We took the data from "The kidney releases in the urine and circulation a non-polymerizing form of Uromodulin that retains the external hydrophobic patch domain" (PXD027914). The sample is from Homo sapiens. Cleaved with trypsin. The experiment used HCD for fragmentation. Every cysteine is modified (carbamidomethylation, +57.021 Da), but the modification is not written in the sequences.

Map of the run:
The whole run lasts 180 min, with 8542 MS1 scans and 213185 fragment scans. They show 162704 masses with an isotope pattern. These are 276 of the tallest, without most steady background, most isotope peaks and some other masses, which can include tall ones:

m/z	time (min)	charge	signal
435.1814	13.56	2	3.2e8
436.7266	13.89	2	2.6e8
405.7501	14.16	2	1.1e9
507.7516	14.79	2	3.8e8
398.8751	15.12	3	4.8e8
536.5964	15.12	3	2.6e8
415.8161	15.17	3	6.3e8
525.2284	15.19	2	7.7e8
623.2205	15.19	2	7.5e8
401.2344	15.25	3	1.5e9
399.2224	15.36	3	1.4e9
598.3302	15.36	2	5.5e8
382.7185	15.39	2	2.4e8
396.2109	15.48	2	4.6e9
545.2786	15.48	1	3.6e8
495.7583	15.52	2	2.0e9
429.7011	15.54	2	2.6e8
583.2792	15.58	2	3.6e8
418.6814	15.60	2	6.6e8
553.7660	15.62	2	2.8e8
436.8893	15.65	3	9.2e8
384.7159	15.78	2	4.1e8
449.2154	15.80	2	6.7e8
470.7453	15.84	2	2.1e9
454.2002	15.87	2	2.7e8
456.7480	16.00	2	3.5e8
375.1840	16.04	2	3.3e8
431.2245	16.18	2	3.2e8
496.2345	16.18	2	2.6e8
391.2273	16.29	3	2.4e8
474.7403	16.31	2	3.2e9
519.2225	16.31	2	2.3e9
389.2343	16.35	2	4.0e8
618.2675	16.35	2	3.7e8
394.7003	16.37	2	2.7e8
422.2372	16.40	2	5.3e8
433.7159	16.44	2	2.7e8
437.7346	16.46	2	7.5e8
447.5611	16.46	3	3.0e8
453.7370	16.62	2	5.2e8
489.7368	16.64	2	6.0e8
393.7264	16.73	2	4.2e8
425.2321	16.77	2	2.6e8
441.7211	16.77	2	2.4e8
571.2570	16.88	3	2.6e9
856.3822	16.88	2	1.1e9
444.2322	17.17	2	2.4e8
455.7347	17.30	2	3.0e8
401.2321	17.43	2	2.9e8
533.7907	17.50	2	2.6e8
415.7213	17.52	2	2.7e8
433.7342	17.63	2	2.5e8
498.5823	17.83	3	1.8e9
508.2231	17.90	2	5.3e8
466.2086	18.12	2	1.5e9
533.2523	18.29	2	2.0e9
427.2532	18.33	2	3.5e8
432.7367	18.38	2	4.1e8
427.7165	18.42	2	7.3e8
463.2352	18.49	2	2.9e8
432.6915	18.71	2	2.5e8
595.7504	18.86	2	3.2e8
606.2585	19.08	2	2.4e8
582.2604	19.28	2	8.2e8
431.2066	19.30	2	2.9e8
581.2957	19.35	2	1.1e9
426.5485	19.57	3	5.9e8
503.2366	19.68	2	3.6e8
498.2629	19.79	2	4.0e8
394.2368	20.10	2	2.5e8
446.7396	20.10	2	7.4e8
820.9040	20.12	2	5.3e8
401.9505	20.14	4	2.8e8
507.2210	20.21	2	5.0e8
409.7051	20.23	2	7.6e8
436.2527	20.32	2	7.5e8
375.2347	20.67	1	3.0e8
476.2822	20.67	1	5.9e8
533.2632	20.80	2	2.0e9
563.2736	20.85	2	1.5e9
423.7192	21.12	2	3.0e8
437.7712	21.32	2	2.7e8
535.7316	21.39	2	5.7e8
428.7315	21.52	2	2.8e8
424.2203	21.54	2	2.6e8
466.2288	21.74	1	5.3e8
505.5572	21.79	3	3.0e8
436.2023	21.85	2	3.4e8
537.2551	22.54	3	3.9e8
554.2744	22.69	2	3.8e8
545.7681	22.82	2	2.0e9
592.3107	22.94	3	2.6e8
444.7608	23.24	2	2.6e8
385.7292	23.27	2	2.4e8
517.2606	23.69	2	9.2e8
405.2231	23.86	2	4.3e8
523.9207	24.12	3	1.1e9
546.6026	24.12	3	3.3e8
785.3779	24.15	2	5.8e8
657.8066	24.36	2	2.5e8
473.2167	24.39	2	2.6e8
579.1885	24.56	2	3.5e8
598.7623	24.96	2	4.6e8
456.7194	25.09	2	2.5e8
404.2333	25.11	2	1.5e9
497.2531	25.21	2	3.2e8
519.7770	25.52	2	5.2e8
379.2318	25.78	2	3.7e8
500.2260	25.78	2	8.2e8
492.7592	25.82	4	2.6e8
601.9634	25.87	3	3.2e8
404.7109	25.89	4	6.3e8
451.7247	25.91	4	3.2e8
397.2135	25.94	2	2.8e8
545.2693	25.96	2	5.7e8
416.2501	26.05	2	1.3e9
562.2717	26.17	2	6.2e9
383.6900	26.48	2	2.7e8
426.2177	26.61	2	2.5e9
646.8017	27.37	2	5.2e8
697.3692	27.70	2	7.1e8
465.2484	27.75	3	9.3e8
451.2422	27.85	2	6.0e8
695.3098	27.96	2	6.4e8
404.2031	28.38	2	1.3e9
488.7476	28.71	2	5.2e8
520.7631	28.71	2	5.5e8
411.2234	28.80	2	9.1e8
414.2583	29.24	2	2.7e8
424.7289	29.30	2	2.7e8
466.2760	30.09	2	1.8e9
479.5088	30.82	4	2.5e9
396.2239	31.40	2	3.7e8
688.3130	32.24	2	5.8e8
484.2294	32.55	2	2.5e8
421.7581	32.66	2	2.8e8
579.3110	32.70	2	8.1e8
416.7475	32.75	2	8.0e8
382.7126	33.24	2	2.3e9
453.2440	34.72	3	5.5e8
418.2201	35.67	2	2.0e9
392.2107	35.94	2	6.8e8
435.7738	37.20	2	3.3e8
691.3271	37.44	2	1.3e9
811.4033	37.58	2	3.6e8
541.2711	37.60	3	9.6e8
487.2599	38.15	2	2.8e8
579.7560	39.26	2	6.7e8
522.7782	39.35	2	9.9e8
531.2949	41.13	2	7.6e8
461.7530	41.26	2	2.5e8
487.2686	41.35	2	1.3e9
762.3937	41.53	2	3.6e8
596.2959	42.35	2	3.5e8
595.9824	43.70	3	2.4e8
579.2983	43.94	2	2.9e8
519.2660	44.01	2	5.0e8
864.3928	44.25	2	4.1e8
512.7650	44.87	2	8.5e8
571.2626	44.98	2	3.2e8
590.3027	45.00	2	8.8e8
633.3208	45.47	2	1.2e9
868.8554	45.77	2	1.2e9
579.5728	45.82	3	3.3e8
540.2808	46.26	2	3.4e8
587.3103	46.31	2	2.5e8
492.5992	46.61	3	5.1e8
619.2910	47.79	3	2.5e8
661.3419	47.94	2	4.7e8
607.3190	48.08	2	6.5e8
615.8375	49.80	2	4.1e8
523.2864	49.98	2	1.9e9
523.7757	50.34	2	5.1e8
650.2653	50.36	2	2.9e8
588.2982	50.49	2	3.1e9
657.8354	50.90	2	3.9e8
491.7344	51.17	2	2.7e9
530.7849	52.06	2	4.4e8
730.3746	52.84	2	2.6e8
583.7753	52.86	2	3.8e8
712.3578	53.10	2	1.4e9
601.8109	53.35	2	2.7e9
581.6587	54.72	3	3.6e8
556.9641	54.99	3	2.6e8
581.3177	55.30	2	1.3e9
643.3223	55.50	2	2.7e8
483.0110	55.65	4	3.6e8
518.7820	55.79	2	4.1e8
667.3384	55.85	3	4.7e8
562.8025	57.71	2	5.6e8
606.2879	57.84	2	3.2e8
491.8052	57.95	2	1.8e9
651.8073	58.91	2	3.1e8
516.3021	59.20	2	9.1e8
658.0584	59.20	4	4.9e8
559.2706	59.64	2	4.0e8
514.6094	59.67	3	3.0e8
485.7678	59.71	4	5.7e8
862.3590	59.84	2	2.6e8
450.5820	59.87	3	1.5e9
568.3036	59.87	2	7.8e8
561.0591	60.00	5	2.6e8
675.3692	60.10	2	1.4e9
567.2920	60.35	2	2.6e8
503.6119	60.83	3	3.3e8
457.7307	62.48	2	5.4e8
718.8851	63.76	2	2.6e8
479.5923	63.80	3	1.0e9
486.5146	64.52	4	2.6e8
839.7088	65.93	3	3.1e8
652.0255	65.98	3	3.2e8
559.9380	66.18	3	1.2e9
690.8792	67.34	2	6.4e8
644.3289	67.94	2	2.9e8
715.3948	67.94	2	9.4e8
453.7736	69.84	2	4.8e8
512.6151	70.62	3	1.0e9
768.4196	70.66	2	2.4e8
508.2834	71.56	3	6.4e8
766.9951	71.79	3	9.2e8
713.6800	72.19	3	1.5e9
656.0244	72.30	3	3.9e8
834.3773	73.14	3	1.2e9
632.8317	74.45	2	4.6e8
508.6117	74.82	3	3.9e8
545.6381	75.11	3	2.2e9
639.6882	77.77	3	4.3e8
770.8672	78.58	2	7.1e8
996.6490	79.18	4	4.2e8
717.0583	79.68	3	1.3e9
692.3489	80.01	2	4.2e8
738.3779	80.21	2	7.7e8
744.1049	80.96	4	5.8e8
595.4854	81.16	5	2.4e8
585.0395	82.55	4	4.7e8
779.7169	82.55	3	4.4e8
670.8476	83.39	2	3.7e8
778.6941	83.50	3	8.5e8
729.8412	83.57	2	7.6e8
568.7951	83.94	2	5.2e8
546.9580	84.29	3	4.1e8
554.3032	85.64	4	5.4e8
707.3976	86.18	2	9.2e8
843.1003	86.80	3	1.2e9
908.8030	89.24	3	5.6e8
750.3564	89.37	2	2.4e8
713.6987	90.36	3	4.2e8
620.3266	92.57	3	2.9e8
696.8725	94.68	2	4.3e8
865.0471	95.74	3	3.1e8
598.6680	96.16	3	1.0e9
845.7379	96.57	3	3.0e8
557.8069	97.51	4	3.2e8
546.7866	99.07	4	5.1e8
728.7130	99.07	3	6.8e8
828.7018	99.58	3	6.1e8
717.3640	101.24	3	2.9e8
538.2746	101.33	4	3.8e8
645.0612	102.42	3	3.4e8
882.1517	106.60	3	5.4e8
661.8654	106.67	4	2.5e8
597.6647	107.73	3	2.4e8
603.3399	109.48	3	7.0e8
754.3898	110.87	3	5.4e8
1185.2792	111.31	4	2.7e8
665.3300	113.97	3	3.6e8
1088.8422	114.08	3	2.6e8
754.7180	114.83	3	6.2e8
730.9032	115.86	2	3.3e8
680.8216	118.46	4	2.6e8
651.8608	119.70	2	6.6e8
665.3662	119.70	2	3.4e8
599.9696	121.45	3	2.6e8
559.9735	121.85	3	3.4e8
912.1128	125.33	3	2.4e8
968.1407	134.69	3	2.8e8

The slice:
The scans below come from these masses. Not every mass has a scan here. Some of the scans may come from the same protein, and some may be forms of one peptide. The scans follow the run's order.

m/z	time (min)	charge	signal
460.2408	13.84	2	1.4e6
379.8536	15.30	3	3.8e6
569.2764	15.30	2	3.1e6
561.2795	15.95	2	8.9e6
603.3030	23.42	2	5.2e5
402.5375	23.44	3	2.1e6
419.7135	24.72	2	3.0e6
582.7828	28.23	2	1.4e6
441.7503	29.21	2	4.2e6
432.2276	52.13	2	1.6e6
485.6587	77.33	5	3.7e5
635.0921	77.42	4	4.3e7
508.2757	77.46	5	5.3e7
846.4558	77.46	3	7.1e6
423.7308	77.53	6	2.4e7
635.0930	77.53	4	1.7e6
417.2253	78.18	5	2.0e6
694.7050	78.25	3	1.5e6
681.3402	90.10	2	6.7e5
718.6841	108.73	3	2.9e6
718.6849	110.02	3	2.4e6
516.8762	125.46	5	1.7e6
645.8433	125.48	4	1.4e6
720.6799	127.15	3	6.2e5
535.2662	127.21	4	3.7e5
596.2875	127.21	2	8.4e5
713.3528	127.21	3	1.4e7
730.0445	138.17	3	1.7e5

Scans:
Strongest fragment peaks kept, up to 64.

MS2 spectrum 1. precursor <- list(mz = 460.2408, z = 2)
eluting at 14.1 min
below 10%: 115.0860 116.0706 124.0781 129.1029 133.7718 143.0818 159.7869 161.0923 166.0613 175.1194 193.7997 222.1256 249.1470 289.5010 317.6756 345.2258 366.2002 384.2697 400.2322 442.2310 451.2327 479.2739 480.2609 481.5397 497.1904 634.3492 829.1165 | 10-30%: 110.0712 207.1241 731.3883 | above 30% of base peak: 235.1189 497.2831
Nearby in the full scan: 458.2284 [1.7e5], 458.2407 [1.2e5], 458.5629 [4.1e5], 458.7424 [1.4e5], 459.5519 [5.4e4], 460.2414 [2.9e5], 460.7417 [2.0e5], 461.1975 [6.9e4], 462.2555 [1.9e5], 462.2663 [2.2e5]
First choice: STPHPPGAR [99%]
Source protein: Glutaminyl-peptide cyclotransferase (QPCT, Q16769)
Peak labels: 110.0712 H immonium, 161.0923 a2+, 175.1194 y1+, 207.1241 internal-PH-CO, 235.1189 internal-PH, 249.1470 y5++, 317.6756 y6++, 366.2002 y7++, 400.2322 y4+, 451.2327 prec-H2O++, 480.2609 y5-NH3+, 497.2831 y5+, 634.3492 y6+, 731.3883 y7+

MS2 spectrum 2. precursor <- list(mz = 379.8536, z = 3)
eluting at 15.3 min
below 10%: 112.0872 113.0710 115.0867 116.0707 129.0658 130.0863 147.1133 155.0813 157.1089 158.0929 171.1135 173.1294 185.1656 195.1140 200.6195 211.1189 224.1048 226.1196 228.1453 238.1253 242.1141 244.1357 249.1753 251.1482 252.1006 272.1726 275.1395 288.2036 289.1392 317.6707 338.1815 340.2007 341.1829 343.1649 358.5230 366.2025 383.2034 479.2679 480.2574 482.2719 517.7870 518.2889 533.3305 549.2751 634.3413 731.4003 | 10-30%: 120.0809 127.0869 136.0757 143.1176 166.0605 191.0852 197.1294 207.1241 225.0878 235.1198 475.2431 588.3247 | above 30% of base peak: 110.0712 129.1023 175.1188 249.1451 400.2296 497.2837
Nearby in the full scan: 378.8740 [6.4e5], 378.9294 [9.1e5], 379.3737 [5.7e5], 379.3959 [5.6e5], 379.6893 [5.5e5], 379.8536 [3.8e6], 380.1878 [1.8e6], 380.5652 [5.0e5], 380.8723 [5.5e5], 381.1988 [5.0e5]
Against scan 1, this peptide measures about 218.07 Da heavier. Recurring here: scan 1's y1+, y4+, y5+, y5++, y6+, y6++, y7+ and y7++.
First choice: M[Oxidation]ASTPHPPGAR [99%]
Source protein: Glutaminyl-peptide cyclotransferase (QPCT, Q16769)
Peak labels: 110.0712 H immonium, 112.0872 R-NH3 immonium, 129.0658 internal-GA, 155.0813 b2-CH4SO+, 157.1089 y1-H2O+, 158.0929 y1-NH3+, 175.1188 y1+, 191.0852 a2+, 195.1140 internal-PP, 200.6195 y4++, 207.1241 internal-PH-CO, 226.1196 internal-PGA, 228.1453 y2-H2O+, 235.1198 internal-PH, 242.1141 b3-CH4SO+, 249.1451 y5++, 317.6707 y6++, 358.5230 prec-CH4SO+++, 366.2025 y7++, 383.2034 y4-NH3+, 400.2296 y4+, 480.2574 y5-NH3+, 497.2837 y5+, 634.3413 y6+, 731.4003 y7+

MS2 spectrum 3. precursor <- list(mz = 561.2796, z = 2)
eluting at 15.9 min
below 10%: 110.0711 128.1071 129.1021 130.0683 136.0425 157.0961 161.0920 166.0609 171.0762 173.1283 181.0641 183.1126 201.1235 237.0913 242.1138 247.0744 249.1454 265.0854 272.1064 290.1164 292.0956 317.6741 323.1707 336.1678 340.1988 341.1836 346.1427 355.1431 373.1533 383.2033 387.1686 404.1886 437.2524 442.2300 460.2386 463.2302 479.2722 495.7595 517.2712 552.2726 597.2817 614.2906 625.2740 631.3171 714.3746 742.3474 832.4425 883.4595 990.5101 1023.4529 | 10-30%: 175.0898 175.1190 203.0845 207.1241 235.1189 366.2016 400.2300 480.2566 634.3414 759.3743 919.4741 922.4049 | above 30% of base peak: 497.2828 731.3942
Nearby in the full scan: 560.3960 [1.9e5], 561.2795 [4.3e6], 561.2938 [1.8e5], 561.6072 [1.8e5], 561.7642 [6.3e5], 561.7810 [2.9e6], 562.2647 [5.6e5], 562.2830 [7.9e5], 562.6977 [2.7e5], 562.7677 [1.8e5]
Relative to scan 2, this peptide measures about 15.99 Da lighter. Recurring here: scan 2's y1+, y4+, y5+, y5++, y6+, y6++, y7+ and y7++.
First choice: MASTPHPPGAR [99%]
Source protein: Glutaminyl-peptide cyclotransferase (QPCT, Q16769)
Peak labels: 110.0711 H immonium, 175.0898 a2+, 175.1190 y1+, 203.0845 b2+, 207.1241 internal-PH-CO, 235.1189 internal-PH, 249.1454 y5++, 272.1064 b3-H2O+, 290.1164 b3+, 317.6741 y6++, 323.1707 internal-PPGA, 336.1678 internal-TPH, 366.2016 y7++, 373.1533 b4-H2O+, 383.2033 y4-NH3+, 400.2300 y4+, 460.2386 y9++, 480.2566 y5-NH3+, 495.7595 y10++, 497.2828 y5+, 552.2726 prec-H2O++, 597.2817 a6+, 625.2740 b6+, 634.3414 y6+, 714.3746 y7-NH3+, 731.3942 y7+, 832.4425 y8+, 919.4741 y9+, 990.5101 y10+

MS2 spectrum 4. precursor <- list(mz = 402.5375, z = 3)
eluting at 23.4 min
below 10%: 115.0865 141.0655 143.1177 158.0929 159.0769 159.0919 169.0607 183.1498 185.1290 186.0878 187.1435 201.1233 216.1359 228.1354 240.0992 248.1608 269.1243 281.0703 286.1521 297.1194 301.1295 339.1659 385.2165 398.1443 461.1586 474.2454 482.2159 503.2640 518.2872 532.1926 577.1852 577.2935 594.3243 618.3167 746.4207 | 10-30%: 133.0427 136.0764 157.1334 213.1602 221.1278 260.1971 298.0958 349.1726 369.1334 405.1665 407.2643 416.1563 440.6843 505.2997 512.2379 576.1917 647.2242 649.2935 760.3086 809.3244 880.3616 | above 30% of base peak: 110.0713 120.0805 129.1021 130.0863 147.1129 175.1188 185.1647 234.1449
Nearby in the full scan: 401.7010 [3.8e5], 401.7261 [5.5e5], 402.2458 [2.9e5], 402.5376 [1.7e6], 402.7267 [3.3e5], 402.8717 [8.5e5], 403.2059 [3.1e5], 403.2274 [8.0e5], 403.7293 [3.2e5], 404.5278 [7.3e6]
First choice: LVLACHYDSK [99%]
Source protein: Glutaminyl-peptide cyclotransferase (QPCT, Q16769)
Peak labels: 110.0713 H immonium, 129.1021 y1-H2O+, 130.0863 y1-NH3+, 133.0427 C(cam) immonium, 136.0764 Y immonium, 147.1129 y1+, 157.1334 internal-LA-CO, 185.1290 internal-LA, 185.1647 a2+, 213.1602 b2+, 216.1359 y2-H2O+, 234.1449 y2+, 298.0958 internal-CH, 301.1295 internal-HY, 349.1726 y3+, 369.1334 internal-ACH, 405.1665 y6++, 416.1563 internal-HYD, 440.6843 y7++, 461.1586 internal-CHY, 482.2159 internal-LACH, 512.2379 y4+, 576.1917 internal-CHYD, 649.2935 y5+, 809.3244 y6+, 880.3616 y7+

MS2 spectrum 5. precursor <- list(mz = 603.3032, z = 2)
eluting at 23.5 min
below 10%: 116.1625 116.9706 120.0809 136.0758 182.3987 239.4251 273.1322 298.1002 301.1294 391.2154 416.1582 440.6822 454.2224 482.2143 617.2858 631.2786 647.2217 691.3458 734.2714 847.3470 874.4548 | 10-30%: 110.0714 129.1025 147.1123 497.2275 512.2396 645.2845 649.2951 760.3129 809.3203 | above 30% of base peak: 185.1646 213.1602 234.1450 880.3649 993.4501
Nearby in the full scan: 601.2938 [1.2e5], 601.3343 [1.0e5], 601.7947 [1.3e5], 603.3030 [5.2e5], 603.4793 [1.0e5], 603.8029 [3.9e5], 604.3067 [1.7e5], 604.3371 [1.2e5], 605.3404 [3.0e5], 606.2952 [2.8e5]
Same neutral mass as scan 4, at another charge and at about the same time. The peaks in common include scan 4's b2+, y1+, y2+, y4+, y5+, y6+, y7+ and y7++.
First choice: LVLACHYDSK [99%]
Source protein: Glutaminyl-peptide cyclotransferase (QPCT, Q16769)
Peak labels: 110.0714 H immonium, 129.1025 y1-H2O+, 136.0758 Y immonium, 147.1123 y1+, 185.1646 a2+, 213.1602 b2+, 234.1450 y2+, 301.1294 internal-HY, 416.1582 internal-HYD, 440.6822 y7++, 497.2275 y8++, 512.2396 y4+, 631.2786 y5-H2O+, 649.2951 y5+, 809.3203 y6+, 880.3649 y7+, 993.4501 y8+

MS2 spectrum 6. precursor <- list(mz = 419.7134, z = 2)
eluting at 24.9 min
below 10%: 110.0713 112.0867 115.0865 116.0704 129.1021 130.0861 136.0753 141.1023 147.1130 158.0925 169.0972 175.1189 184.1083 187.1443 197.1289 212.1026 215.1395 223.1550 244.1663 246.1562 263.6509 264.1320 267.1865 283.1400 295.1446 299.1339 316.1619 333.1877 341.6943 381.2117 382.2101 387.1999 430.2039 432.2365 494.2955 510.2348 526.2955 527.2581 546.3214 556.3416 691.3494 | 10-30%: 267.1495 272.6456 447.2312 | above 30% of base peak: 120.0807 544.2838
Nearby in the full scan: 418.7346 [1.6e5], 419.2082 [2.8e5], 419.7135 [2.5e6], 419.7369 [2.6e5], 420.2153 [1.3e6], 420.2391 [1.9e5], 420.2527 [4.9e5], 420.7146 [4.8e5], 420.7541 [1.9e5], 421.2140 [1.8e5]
First choice: FFPNSAR [99%]
Source protein: Glutaminyl-peptide cyclotransferase (QPCT, Q16769)
Peak labels: 112.0867 R-NH3 immonium, 120.0807 F immonium, 158.0925 y1-NH3+, 175.1189 y1+, 184.1083 internal-PN-CO, 212.1026 internal-PN, 246.1562 y2+, 264.1320 y5-NH3++, 267.1495 a2+, 272.6456 y5++, 295.1446 b2+, 299.1339 internal-PNS, 316.1619 y3-NH3+, 333.1877 y3+, 430.2039 y4-NH3+, 447.2312 y4+, 527.2581 y5-NH3+, 544.2838 y5+, 691.3494 y6+

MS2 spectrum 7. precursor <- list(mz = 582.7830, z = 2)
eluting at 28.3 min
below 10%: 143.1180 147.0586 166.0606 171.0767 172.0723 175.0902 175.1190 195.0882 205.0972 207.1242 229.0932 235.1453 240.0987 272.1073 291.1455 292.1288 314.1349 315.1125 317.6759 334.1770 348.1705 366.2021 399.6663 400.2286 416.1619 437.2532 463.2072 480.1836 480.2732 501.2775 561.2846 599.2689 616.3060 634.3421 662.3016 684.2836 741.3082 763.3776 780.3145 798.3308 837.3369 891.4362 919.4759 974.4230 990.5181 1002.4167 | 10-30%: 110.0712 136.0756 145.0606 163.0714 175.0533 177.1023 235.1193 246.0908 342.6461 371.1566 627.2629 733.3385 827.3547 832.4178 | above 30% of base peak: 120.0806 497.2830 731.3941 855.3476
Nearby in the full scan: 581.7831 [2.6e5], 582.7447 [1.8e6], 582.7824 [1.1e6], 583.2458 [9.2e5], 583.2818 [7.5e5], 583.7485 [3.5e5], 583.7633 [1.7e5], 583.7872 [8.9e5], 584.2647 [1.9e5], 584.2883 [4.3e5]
Relative to scan 3, the neutral mass is about 43.01 Da heavier. The peaks in common include that scan's y4+, y5+, y6+, y6++, y7+, y7++, y9+ and y10+. Shifted by that mass: scan 3's b2+ to 246.0908.
First choice: [Carbamyl]-MASTPHPPGAR [85%]
Source protein: Glutaminyl-peptide cyclotransferase (QPCT, Q16769)
Peak labels: 110.0712 H immonium, 147.0586 a1+, 175.0533 b1+, 175.1190 y1+, 246.0908 b2+, 315.1125 b3-H2O+, 317.6759 y6++, 366.2021 y7++, 400.2286 y4+, 416.1619 b4-H2O+, 497.2830 y5+, 634.3421 y6+, 731.3941 y7+, 919.4759 y9+, 990.5181 y10+

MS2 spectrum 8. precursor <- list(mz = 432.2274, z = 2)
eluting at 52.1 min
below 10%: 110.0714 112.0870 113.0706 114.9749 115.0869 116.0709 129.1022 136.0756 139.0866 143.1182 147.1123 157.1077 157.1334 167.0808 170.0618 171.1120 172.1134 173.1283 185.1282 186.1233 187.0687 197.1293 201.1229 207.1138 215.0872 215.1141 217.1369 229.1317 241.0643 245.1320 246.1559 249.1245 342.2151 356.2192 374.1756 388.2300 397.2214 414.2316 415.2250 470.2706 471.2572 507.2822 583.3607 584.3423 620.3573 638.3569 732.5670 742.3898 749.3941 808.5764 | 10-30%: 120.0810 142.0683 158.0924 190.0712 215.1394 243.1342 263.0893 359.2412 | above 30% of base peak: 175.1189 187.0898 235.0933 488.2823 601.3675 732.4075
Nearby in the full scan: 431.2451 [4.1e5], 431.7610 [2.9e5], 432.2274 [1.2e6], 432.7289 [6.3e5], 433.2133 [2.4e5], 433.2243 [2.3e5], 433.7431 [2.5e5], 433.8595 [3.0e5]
First choice: MMLELAR [99%]
Source protein: Glutaminyl-peptide cyclotransferase (QPCT, Q16769)
Peak labels: 112.0870 R-NH3 immonium, 157.1077 y1-H2O+, 157.1334 internal-LA-CO, 158.0924 y1-NH3+, 175.1189 y1+, 185.1282 internal-LA, 215.1394 internal-LE-CO, 217.1369 internal-ML-CO, 229.1317 y2-NH3+, 235.0933 a2+, 243.1342 internal-LE, 245.1320 internal-ML, 246.1559 y2+, 263.0893 b2+, 342.2151 y3-NH3+, 356.2192 internal-LEL, 359.2412 y3+, 374.1756 internal-MLE, 470.2706 y4-H2O+, 471.2572 y4-NH3+, 488.2823 y4+, 583.3607 y5-H2O+, 584.3423 y5-NH3+, 601.3675 y5+, 732.4075 y6+

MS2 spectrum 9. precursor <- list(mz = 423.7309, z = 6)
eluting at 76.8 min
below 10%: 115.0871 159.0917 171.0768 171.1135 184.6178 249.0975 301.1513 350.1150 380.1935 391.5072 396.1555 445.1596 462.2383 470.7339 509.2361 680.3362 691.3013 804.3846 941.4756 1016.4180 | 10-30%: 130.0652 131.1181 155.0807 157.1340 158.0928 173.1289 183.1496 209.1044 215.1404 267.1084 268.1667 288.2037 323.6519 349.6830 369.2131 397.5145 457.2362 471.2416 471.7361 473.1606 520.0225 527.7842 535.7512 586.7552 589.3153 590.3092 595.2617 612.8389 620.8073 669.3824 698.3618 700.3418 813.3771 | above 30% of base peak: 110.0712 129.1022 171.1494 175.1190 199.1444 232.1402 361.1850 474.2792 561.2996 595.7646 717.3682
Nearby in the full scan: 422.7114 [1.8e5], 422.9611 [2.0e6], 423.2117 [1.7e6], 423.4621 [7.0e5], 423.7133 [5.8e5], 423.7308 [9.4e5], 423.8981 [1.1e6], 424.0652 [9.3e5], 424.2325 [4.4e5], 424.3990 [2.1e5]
First choice: LQAIEHELHELGLLKDHSLEGR [90%]
Source protein: Glutaminyl-peptide cyclotransferase (QPCT, Q16769)
Peak labels: 110.0712 H immonium, 158.0928 y1-NH3+, 175.1190 y1+, 232.1402 y2+, 349.6830 y6++, 361.1850 y3+, 380.1935 internal-IEH, 457.2362 y4-NH3+, 462.2383 y8-H2O++, 471.2416 y8++, 509.2361 internal-IEHE, 527.7842 y9++, 561.2996 y5+, 612.8389 y11++, 669.3824 y12++, 680.3362 y6-H2O+, 698.3618 y6+, 804.3846 b7-NH3+, 813.3771 y7+, 941.4756 y8+

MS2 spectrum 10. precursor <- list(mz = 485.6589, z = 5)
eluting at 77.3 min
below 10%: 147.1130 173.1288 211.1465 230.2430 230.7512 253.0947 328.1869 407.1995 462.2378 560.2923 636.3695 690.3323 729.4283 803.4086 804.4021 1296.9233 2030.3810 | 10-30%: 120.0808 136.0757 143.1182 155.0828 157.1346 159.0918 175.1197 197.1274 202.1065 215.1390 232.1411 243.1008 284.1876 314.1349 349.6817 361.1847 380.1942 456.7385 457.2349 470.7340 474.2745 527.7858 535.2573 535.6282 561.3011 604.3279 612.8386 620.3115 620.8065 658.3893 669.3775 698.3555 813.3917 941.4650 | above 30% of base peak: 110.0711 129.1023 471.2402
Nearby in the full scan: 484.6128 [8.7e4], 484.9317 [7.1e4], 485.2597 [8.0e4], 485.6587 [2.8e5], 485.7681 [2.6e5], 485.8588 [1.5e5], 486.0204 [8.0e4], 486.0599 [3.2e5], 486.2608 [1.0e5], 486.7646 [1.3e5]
Relative to scan 9, the neutral mass is about 113.08 Da lighter. The peaks in common include scan 9's y6+, y6++, y7+, y8+, y8++, y9++, y11++ and y12++.
First choice: QAIEHELHELGLLKDHSLEGR [99%]
Source protein: Glutaminyl-peptide cyclotransferase (QPCT, Q16769)
Peak labels: 110.0711 H immonium, 175.1197 y1+, 232.1411 y2+, 253.0947 internal-DH, 349.6817 y6++, 361.1847 y3+, 380.1942 internal-IEH, 407.1995 y7++, 457.2349 y4-NH3+, 462.2378 y8-H2O++, 470.7340 b8-H2O++, 471.2402 y8++, 474.2745 y4+, 527.7858 y9++, 535.2573 b9-H2O++, 561.3011 y5+, 604.3279 y11-NH3++, 612.8386 y11++, 620.3115 b11-H2O++, 620.8065 b11-NH3++, 669.3775 y12++, 690.3323 b6-H2O+, 698.3555 y6+, 803.4086 b7-H2O+, 804.4021 b7-NH3+, 813.3917 y7+, 941.4650 y8+

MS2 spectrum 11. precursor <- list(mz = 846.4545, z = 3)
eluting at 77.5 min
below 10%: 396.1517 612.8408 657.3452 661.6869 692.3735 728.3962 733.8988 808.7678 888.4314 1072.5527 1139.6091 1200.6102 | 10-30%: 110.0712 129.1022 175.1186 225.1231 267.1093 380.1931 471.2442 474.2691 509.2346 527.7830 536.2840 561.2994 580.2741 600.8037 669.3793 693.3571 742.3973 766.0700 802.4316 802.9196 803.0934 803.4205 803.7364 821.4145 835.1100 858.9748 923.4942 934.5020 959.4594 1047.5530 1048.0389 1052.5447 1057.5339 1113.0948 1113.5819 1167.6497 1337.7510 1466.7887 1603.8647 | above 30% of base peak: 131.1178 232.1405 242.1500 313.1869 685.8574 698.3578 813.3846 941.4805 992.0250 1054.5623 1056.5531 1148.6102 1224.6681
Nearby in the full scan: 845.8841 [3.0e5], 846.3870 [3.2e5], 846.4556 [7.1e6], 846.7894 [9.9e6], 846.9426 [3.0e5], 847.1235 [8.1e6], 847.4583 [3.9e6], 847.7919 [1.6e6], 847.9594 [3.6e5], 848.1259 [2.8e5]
Same neutral mass as scan 9, at another charge. The peaks in common include scan 9's y5+, y6+, y7+, y8+, y8++, y9++, y11++ and y12++.
First choice: LQAIEHELHELGLLKDHSLEGR [99%]
Source protein: Glutaminyl-peptide cyclotransferase (QPCT, Q16769)
Peak labels: 110.0712 H immonium, 175.1186 y1+, 225.1231 b2-NH3+, 232.1405 y2+, 242.1500 b2+, 267.1093 internal-EH, 313.1869 b3+, 380.1931 internal-IEH, 396.1517 internal-EHE, 471.2442 y8++, 474.2691 y4+, 509.2346 internal-IEHE, 527.7830 y9++, 536.2840 b9++, 561.2994 y5+, 600.8037 b10++, 612.8408 y11++, 657.3452 b11++, 669.3793 y12++, 685.8574 b12++, 692.3735 b6+, 698.3578 y6+, 733.8988 y13++, 742.3973 b13++, 766.0700 y20+++, 802.4316 y14++, 813.3846 y7+, 821.4145 b7+, 858.9748 y15++, 923.4942 y16++, 934.5020 b8+, 941.4805 y8+, 992.0250 y17++, 1048.0389 y18-NH3++, 1054.5623 y9+, 1056.5531 y18++, 1113.0948 y19++, 1139.6091 y20-H2O++, 1148.6102 y20++, 1167.6497 y10+, 1200.6102 b10+, 1224.6681 y11+, 1337.7510 y12+, 1466.7887 y13+, 1603.8647 y14+

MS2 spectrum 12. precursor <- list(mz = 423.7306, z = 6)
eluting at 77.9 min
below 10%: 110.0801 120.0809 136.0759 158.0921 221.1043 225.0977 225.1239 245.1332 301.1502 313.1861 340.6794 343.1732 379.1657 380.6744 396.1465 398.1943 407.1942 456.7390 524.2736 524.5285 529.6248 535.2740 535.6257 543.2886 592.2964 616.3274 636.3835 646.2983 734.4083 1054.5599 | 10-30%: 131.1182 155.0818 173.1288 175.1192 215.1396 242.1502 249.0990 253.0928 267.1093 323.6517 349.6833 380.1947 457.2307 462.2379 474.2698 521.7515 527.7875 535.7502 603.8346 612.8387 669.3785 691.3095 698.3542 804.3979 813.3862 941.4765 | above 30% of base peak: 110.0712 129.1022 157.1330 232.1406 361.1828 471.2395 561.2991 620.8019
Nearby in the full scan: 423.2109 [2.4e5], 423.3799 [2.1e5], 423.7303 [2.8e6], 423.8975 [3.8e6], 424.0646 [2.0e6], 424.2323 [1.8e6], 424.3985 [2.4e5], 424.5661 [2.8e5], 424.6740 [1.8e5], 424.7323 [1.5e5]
Same neutral mass as scan 11, in a different charge state and at about the same time. Recurring here: scan 11's y6+, y7+, y8+, y8++, y9+, y9++, y11++ and y12++.
First choice: LQAIEHELHELGLLKDHSLEGR [99%]
Source protein: Glutaminyl-peptide cyclotransferase (QPCT, Q16769)
Peak labels: 110.0712 H immonium, 158.0921 y1-NH3+, 175.1192 y1+, 225.0977 internal-HS, 225.1239 b2-NH3+, 232.1406 y2+, 242.1502 b2+, 249.0990 internal-EH-H2O, 253.0928 internal-DH, 267.1093 internal-EH, 313.1861 b3+, 340.6794 y6-H2O++, 343.1732 y3-H2O+, 349.6833 y6++, 361.1828 y3+, 380.1947 internal-IEH, 398.1943 y7-H2O++, 407.1942 y7++, 462.2379 y8-H2O++, 471.2395 y8++, 474.2698 y4+, 527.7875 y9++, 543.2886 y5-H2O+, 561.2991 y5+, 592.2964 b10-NH3++, 603.8346 y11-H2O++, 612.8387 y11++, 669.3785 y12++, 698.3542 y6+, 804.3979 b7-NH3+, 813.3862 y7+, 941.4765 y8+, 1054.5599 y9+

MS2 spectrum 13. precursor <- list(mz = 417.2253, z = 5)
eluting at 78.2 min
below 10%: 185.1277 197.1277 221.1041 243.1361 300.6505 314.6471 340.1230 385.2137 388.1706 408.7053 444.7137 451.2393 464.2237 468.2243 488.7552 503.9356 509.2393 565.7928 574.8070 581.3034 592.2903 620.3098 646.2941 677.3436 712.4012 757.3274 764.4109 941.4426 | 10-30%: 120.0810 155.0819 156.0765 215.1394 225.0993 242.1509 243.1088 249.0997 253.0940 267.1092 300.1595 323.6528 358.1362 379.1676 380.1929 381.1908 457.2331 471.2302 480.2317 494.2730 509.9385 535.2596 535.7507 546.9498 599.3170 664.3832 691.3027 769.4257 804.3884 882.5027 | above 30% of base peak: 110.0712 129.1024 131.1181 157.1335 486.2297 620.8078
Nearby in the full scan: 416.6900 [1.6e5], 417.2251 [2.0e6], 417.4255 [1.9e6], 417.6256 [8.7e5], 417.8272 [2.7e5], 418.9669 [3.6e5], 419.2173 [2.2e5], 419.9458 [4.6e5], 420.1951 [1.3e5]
Relative to scan 12, this peptide measures about 455.25 Da lighter. Recurring here: that scan's b2+. Moved by the same mass, divided by the ion's charge: that scan's y6+ to 243.1088 (y2+ here), y7+ to 358.1362 (y3+ here), y8+ to 486.2297 (y4+ here), y9+ to 599.3170 (y5+ here), y9++ to 300.1595 (y5++ here).
First choice: LQAIEHELHELGLLKDHS [99%]
Source protein: Glutaminyl-peptide cyclotransferase (QPCT, Q16769)
Peak labels: 110.0712 H immonium, 225.0993 y2-H2O+, 242.1509 b2+, 243.1088 y2+, 300.1595 y5++, 340.1230 y3-H2O+, 358.1362 y3+, 380.1929 internal-IEH, 381.1908 internal-KDH, 385.2137 y7++, 468.2243 y4-H2O+, 486.2297 y4+, 494.2730 internal-LKDH, 509.2393 internal-IEHE, 509.9385 y13+++, 565.7928 y10-H2O++, 574.8070 y10++, 581.3034 y5-H2O+, 592.2903 b10-NH3++, 599.3170 y5+, 677.3436 b12-NH3++, 712.4012 y6+, 764.4109 y13++, 769.4257 y7+, 804.3884 b7-NH3+, 882.5027 y8+

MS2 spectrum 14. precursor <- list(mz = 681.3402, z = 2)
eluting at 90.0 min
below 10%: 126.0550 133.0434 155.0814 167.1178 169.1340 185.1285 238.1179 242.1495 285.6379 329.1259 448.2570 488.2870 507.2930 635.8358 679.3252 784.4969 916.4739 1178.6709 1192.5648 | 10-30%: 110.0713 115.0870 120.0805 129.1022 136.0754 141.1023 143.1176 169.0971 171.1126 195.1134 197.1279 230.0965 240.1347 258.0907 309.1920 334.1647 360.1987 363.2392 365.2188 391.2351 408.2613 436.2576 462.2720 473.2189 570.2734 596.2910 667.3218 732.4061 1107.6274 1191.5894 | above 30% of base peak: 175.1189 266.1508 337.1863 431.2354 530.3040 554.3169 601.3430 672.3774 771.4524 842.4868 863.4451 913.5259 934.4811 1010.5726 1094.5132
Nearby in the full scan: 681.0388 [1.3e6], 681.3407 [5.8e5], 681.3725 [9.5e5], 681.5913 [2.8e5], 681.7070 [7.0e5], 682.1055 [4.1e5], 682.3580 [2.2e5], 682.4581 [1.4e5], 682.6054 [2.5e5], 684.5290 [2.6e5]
Compared with scan 8, this peptide measures about 498.23 Da heavier. Recurring here: scan 8's y1+, y4+ and y6+.
First choice: AVPCAMMLELAR [99%]
Source protein: Glutaminyl-peptide cyclotransferase (QPCT, Q16769)
Peak labels: 133.0434 C(cam) immonium, 143.1176 a2+, 171.1126 b2+, 175.1189 y1+, 329.1259 internal-PCA, 488.2870 y4+, 596.2910 y10++, 732.4061 y6+, 863.4451 y7+, 916.4739 y8-H2O+, 934.4811 y8+, 1094.5132 y9+

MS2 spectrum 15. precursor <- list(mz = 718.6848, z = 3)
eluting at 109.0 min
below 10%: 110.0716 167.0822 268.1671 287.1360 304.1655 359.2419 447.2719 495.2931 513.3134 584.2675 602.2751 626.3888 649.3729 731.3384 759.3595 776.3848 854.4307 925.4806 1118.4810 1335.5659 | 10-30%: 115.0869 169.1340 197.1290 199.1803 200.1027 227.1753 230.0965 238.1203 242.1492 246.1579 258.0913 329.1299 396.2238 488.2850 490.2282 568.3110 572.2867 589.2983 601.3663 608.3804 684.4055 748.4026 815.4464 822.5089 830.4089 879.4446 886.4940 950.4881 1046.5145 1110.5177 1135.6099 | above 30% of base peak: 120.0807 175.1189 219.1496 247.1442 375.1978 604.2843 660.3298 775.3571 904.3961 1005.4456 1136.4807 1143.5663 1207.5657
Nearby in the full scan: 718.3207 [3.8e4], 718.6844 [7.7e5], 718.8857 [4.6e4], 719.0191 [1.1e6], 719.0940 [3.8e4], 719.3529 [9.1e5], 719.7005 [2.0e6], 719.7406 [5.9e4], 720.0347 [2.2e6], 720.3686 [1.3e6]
Compared with scan 8, the neutral mass is about 1290.59 Da heavier. The peaks in common include scan 8's y1+, y2+, y3+, y4+ and y5+.
First choice: VFVGATDSAVPCAMM[Oxidation]LELAR [98%]
Source protein: Glutaminyl-peptide cyclotransferase (QPCT, Q16769)
Peak labels: 120.0807 F immonium, 175.1189 y1+, 219.1496 a2+, 246.1579 y2+, 247.1442 b2+, 268.1671 internal-AVP, 304.1655 internal-FVG, 329.1299 internal-PCA, 359.2419 y3+, 488.2850 y4+, 572.2867 y10-CH4SO++, 601.3663 y5+, 604.2843 y10++, 684.4055 y6-CH4SO+, 748.4026 y6+, 759.3595 b8-H2O+, 815.4464 y7-CH4SO+, 830.4089 b9-H2O+, 879.4446 y7+, 950.4881 y8+, 1046.5145 y9-CH4SO+, 1110.5177 y9+, 1143.5663 y10-CH4SO+, 1207.5657 y10+

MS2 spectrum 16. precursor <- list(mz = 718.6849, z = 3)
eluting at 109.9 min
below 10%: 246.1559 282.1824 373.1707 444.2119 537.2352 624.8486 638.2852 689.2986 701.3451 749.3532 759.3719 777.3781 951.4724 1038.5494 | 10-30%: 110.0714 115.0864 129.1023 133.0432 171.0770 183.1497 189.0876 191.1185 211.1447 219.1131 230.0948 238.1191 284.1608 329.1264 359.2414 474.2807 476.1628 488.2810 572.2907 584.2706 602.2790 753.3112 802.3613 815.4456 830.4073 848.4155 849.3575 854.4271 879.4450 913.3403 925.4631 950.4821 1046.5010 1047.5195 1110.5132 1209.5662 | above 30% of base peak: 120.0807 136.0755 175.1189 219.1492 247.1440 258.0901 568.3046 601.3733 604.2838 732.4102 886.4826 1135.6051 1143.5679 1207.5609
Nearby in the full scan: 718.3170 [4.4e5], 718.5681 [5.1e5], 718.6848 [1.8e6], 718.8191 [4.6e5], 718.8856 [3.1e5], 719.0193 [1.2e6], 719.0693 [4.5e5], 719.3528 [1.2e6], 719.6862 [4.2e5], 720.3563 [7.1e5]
Same precursor as scan 15. A modification may sit on another residue here, which would move the fragments between the two sites. Shared peaks include that scan's y3+, y4+, y5+, y7+, y8+, y9+, y10+ and y10++.
First choice: VFVGATDSAVPCAM[Oxidation]MLELAR [95%]
Source protein: Glutaminyl-peptide cyclotransferase (QPCT, Q16769)
Peak labels: 120.0807 F immonium, 133.0432 C(cam) immonium, 175.1189 y1+, 219.1492 a2+, 246.1559 y2+, 247.1440 b2+, 329.1264 internal-PCA, 359.2414 y3+, 373.1707 internal-DSAV, 476.1628 internal-PCAM[Oxidation], 488.2810 y4+, 572.2907 y10-CH4SO++, 601.3733 y5+, 604.2838 y10++, 732.4102 y6+, 759.3719 b8-H2O+, 777.3781 b8+, 815.4456 y7-CH4SO+, 830.4073 b9-H2O+, 848.4155 b9+, 879.4450 y7+, 886.4826 y8-CH4SO+, 950.4821 y8+, 1110.5132 y9+, 1143.5679 y10-CH4SO+, 1207.5609 y10+

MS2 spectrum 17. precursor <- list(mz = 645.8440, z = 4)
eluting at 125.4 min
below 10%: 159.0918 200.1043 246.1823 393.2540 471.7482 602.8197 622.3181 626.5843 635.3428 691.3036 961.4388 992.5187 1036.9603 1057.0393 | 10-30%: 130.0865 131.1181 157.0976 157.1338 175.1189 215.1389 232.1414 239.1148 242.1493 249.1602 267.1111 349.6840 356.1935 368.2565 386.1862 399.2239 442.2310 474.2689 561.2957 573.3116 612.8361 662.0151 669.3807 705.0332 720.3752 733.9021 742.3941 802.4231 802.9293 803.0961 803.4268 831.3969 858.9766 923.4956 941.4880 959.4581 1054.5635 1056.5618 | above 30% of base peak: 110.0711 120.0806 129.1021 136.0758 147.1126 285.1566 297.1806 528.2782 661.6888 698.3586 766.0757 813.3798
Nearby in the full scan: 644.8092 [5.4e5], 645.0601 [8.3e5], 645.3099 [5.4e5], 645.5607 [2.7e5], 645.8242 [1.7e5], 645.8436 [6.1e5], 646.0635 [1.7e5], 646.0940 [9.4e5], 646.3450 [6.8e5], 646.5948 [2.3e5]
Relative to scan 9, the neutral mass is about 43.01 Da heavier. Shared peaks include scan 9's y2+, y5+, y6+, y6++, y7+, y8+, y11++ and y12++.
First choice: [Carbamyl]-LQAIEHELHELGLLKDHSLEGR [85%]
Source protein: Glutaminyl-peptide cyclotransferase (QPCT, Q16769)
Peak labels: 110.0711 H immonium, 129.1021 a1+, 157.0976 b1+, 175.1189 y1+, 200.1043 internal-QA, 232.1414 y2+, 239.1148 internal-EH-CO, 267.1111 internal-EH, 285.1566 b2+, 349.6840 y6++, 356.1935 b3+, 442.2310 internal-QAIE, 474.2689 y4+, 561.2957 y5+, 612.8361 y11++, 661.6888 y17+++, 669.3807 y12++, 698.3586 y6+, 733.9021 y13++, 742.3941 y19+++, 766.0757 y20+++, 802.4231 y14++, 802.9293 y14++ M+1, 803.4268 y14++ M+2, 813.3798 y7+, 858.9766 y15++, 923.4956 y16++, 941.4880 y8+, 1054.5635 y9+, 1056.5618 y18++

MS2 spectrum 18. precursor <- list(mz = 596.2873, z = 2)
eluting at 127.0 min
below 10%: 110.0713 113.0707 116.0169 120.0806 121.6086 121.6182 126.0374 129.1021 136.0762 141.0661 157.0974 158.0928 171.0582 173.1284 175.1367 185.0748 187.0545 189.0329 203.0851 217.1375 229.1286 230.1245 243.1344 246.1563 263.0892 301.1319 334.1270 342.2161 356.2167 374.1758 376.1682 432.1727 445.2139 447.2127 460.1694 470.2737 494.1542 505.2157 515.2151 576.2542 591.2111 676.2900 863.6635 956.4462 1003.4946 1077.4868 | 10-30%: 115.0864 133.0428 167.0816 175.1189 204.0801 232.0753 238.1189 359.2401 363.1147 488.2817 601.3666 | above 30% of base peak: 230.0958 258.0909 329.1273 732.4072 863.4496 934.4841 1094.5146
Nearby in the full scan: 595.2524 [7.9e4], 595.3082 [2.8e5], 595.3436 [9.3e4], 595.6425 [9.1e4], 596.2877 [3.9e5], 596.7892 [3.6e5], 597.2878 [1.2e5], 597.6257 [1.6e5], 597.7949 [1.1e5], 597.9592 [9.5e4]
Compared with scan 14, this peptide measures about 170.11 Da lighter. The peaks in common include that scan's y1+, y4+, y6+, y7+, y8+ and y9+.
First choice: PCAMMLELAR [99%]
Source protein: Glutaminyl-peptide cyclotransferase (QPCT, Q16769)
Peak labels: 133.0428 C(cam) immonium, 158.0928 y1-NH3+, 175.1189 y1+, 203.0851 internal-AM, 204.0801 internal-CA-CO, 229.1286 y2-NH3+, 230.0958 a2+, 232.0753 internal-CA, 243.1344 internal-LE, 246.1563 y2+, 258.0909 b2+, 263.0892 internal-MM, 301.1319 a3+, 329.1273 b3+, 334.1270 internal-AMM, 342.2161 y3-NH3+, 356.2167 internal-LEL, 359.2401 y3+, 363.1147 internal-CAM, 374.1758 internal-MLE, 432.1727 a4+, 447.2127 internal-AMML, 460.1694 b4+, 470.2737 y4-H2O+, 488.2817 y4+, 494.1542 internal-CAMM, 505.2157 internal-MMLE, 591.2111 b5+, 601.3666 y5+, 732.4072 y6+, 863.4496 y7+, 934.4841 y8+, 1077.4868 y9-NH3+, 1094.5146 y9+

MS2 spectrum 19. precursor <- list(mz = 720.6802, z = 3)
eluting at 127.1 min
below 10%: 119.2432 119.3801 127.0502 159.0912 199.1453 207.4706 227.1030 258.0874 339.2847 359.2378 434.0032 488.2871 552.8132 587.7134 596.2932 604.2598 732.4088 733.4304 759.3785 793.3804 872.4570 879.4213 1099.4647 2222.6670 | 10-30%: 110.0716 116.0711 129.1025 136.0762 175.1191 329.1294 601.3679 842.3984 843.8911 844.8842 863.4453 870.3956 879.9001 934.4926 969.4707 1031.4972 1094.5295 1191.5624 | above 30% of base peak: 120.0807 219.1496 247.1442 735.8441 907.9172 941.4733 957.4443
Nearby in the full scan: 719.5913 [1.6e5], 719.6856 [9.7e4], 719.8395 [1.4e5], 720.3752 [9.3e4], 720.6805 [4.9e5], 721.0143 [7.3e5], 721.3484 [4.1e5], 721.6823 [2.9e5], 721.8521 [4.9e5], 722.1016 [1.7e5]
Compared with scan 16, the neutral mass is about 5.99 Da heavier. Shared peaks include scan 16's b2+, y1+, y3+, y4+, y5+ and y6+.
First choice: VFVGATDSAVPCAMMLELAR plus a sodium ion in place of a proton (+21.982 Da), site not determined [90%]
Source protein: Glutaminyl-peptide cyclotransferase (QPCT, Q16769)
Peak labels: 120.0807 F immonium, 175.1191 y1+, 219.1496 a2+, 247.1442 b2+, 329.1294 internal-PCA, 359.2378 y3+, 488.2871 y4+, 596.2932 y10++, 601.3679 y5+, 732.4088 y6+, 842.3984 a9+, 843.8911 y15++, 863.4453 y7+, 870.3956 b9+, 907.9172 y17++, 934.4926 y8+, 941.4733 a10+, 957.4443 y18++, 969.4707 b10+, 1094.5295 y9+, 1191.5624 y10+

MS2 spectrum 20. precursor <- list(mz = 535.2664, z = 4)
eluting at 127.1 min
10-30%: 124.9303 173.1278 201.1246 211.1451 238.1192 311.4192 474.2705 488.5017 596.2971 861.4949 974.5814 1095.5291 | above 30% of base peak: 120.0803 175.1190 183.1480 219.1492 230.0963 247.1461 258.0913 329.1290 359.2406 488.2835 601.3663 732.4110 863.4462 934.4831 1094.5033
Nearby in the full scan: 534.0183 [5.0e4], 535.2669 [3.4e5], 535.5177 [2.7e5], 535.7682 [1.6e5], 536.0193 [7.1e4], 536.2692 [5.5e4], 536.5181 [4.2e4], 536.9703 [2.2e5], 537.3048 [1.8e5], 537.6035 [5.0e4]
Relative to scan 15, the neutral mass is about 16.00 Da lighter. Shared peaks include scan 15's b2+, y1+, y3+, y4+ and y5+. Shifted by that mass: scan 15's y6+ to 732.4110, y7+ to 863.4462, y8+ to 934.4831, y9+ to 1094.5033.
First choice: VFVGATDSAVPCAMMLELAR [99%]
Source protein: Glutaminyl-peptide cyclotransferase (QPCT, Q16769)
Peak labels: 120.0803 F immonium, 175.1190 y1+, 219.1492 a2+, 230.0963 internal-PC-CO, 247.1461 b2+, 258.0913 internal-PC, 329.1290 internal-PCA, 359.2406 y3+, 474.2705 b5+, 488.2835 y4+, 601.3663 y5+, 732.4110 y6+, 863.4462 y7+, 934.4831 y8+, 1094.5033 y9+

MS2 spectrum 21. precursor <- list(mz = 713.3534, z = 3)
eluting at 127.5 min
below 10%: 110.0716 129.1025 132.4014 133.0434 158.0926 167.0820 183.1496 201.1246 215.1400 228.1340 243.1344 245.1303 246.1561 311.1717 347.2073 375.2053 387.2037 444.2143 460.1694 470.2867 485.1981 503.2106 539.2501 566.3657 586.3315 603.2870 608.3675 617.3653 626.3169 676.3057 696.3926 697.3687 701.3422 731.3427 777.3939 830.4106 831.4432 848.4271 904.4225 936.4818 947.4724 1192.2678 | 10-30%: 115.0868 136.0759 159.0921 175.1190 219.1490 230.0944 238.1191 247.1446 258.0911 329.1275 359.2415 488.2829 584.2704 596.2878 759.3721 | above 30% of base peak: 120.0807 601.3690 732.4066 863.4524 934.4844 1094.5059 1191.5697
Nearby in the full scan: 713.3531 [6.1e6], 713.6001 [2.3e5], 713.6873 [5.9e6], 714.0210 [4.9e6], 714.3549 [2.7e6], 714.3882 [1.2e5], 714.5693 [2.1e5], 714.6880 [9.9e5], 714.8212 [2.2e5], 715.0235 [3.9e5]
The same neutral mass as scan 20, in a different charge state and at about the same time. Shared peaks include that scan's y1+, y3+, y4+, y5+, y6+, y7+, y8+ and y9+.
First choice: VFVGATDSAVPCAMMLELAR [99%]
Source protein: Glutaminyl-peptide cyclotransferase (QPCT, Q16769)
Peak labels: 120.0807 F immonium, 133.0434 C(cam) immonium, 158.0926 y1-NH3+, 175.1190 y1+, 215.1400 internal-LE-CO, 219.1490 a2+, 228.1340 internal-VGA, 230.0944 internal-PC-CO, 243.1344 internal-LE, 245.1303 internal-ML, 246.1561 y2+, 247.1446 b2+, 258.0911 internal-PC, 329.1275 internal-PCA, 359.2415 y3+, 375.2053 internal-FVGA, 460.1694 internal-PCAM, 488.2829 y4+, 539.2501 y9-NH3++, 596.2878 y10++, 601.3690 y5+, 732.4066 y6+, 759.3721 b8-H2O+, 830.4106 b9-H2O+, 863.4524 y7+, 934.4844 y8+, 1094.5059 y9+, 1191.5697 y10+

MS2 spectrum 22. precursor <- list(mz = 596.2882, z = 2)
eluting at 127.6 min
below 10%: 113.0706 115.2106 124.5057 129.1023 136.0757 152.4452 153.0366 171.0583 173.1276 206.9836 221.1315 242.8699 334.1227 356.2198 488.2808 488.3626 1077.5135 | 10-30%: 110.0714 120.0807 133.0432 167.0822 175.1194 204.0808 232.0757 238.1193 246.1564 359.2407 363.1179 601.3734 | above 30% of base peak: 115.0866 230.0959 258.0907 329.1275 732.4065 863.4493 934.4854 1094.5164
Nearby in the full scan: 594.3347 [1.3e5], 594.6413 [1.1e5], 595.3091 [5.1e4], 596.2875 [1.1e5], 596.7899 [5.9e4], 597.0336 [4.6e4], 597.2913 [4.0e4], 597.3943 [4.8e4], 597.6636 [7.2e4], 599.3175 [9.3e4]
Same precursor as scan 18. Shared peaks include scan 18's y2+, y3+, y4+, y5+, y6+, y7+, y8+ and y9+.
First choice: PCAMMLELAR [99%]
Source protein: Glutaminyl-peptide cyclotransferase (QPCT, Q16769)
Peak labels: 133.0432 C(cam) immonium, 175.1194 y1+, 204.0808 internal-CA-CO, 230.0959 a2+, 232.0757 internal-CA, 246.1564 y2+, 258.0907 b2+, 329.1275 b3+, 334.1227 internal-AMM, 356.2198 internal-LEL, 359.2407 y3+, 363.1179 internal-CAM, 488.2808 y4+, 601.3734 y5+, 732.4065 y6+, 863.4493 y7+, 934.4854 y8+, 1094.5164 y9+

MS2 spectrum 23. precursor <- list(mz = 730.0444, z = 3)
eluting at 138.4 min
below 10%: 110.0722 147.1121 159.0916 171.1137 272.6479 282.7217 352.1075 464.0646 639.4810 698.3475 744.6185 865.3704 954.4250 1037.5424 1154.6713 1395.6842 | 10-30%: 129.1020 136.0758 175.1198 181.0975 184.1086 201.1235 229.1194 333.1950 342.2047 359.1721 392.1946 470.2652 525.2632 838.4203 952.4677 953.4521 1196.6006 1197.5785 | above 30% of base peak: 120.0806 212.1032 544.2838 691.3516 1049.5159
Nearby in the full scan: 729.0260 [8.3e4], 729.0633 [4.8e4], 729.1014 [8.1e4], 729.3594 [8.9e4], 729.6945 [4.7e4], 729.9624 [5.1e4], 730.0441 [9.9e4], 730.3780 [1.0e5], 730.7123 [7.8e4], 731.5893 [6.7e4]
Relative to scan 6, this peptide measures about 1349.70 Da heavier. Recurring here: that scan's y1+, y5+, y5++ and y6+.
First choice: LDLIGAPNPTFPNFFPNSAR [90%]
Source protein: Glutaminyl-peptide cyclotransferase (QPCT, Q16769)
Peak labels: 120.0806 F immonium, 171.1137 internal-IG, 175.1198 y1+, 184.1086 internal-PN-CO, 201.1235 a2+, 212.1032 internal-PN, 229.1194 b2+, 272.6479 y5++, 342.2047 b3+, 359.1721 internal-FPN, 525.2632 y9++, 544.2838 y5+, 691.3516 y6+, 838.4203 y7+, 952.4677 y8+, 1049.5159 y9+, 1196.6006 y10+

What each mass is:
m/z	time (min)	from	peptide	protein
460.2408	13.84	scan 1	STPHPPGAR	QPCT
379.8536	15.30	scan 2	M[Oxidation]ASTPHPPGAR	QPCT
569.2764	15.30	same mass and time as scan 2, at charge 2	M[Oxidation]ASTPHPPGAR	QPCT
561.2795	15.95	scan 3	MASTPHPPGAR	QPCT
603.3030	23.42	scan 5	LVLACHYDSK	QPCT
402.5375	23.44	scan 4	LVLACHYDSK	QPCT
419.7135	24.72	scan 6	FFPNSAR	QPCT
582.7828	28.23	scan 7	[Carbamyl]-MASTPHPPGAR	QPCT
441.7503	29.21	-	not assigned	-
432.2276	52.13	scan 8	MMLELAR	QPCT
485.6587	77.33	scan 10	QAIEHELHELGLLKDHSLEGR	QPCT
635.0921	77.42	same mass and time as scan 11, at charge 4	LQAIEHELHELGLLKDHSLEGR	QPCT
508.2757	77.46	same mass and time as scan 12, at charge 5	LQAIEHELHELGLLKDHSLEGR	QPCT
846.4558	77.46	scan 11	LQAIEHELHELGLLKDHSLEGR	QPCT
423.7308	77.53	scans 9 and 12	LQAIEHELHELGLLKDHSLEGR	QPCT
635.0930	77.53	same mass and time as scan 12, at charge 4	LQAIEHELHELGLLKDHSLEGR	QPCT
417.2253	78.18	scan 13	LQAIEHELHELGLLKDHS	QPCT
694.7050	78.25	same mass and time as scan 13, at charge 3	LQAIEHELHELGLLKDHS	QPCT
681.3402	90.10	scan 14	AVPCAMMLELAR	QPCT
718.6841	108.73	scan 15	VFVGATDSAVPCAMM[Oxidation]LELAR	QPCT
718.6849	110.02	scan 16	VFVGATDSAVPCAM[Oxidation]MLELAR	QPCT
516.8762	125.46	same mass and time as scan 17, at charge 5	[Carbamyl]-LQAIEHELHELGLLKDHSLEGR	QPCT
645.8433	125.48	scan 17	[Carbamyl]-LQAIEHELHELGLLKDHSLEGR	QPCT
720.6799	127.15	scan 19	VFVGATDSAVPCAMMLELAR, carrying a sodium ion in place of a proton (+21.982 Da) at an undetermined site	QPCT
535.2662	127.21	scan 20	VFVGATDSAVPCAMMLELAR	QPCT
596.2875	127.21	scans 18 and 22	PCAMMLELAR	QPCT
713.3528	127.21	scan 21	VFVGATDSAVPCAMMLELAR	QPCT
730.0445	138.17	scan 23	LDLIGAPNPTFPNFFPNSAR	QPCT

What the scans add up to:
- Scans 1, 2, 3, 4, 5, 6, 7, 8, 9, 10, 11, 12, 13, 14, 15, 16, 17, 18, 19, 20, 21, 22 and 23: 12 peptides of Glutaminyl-peptide cyclotransferase (QPCT, Q16769). These scans cover residues 135-144, 153-172, 223-233, 247-266 and 271-292 of its 361 residues.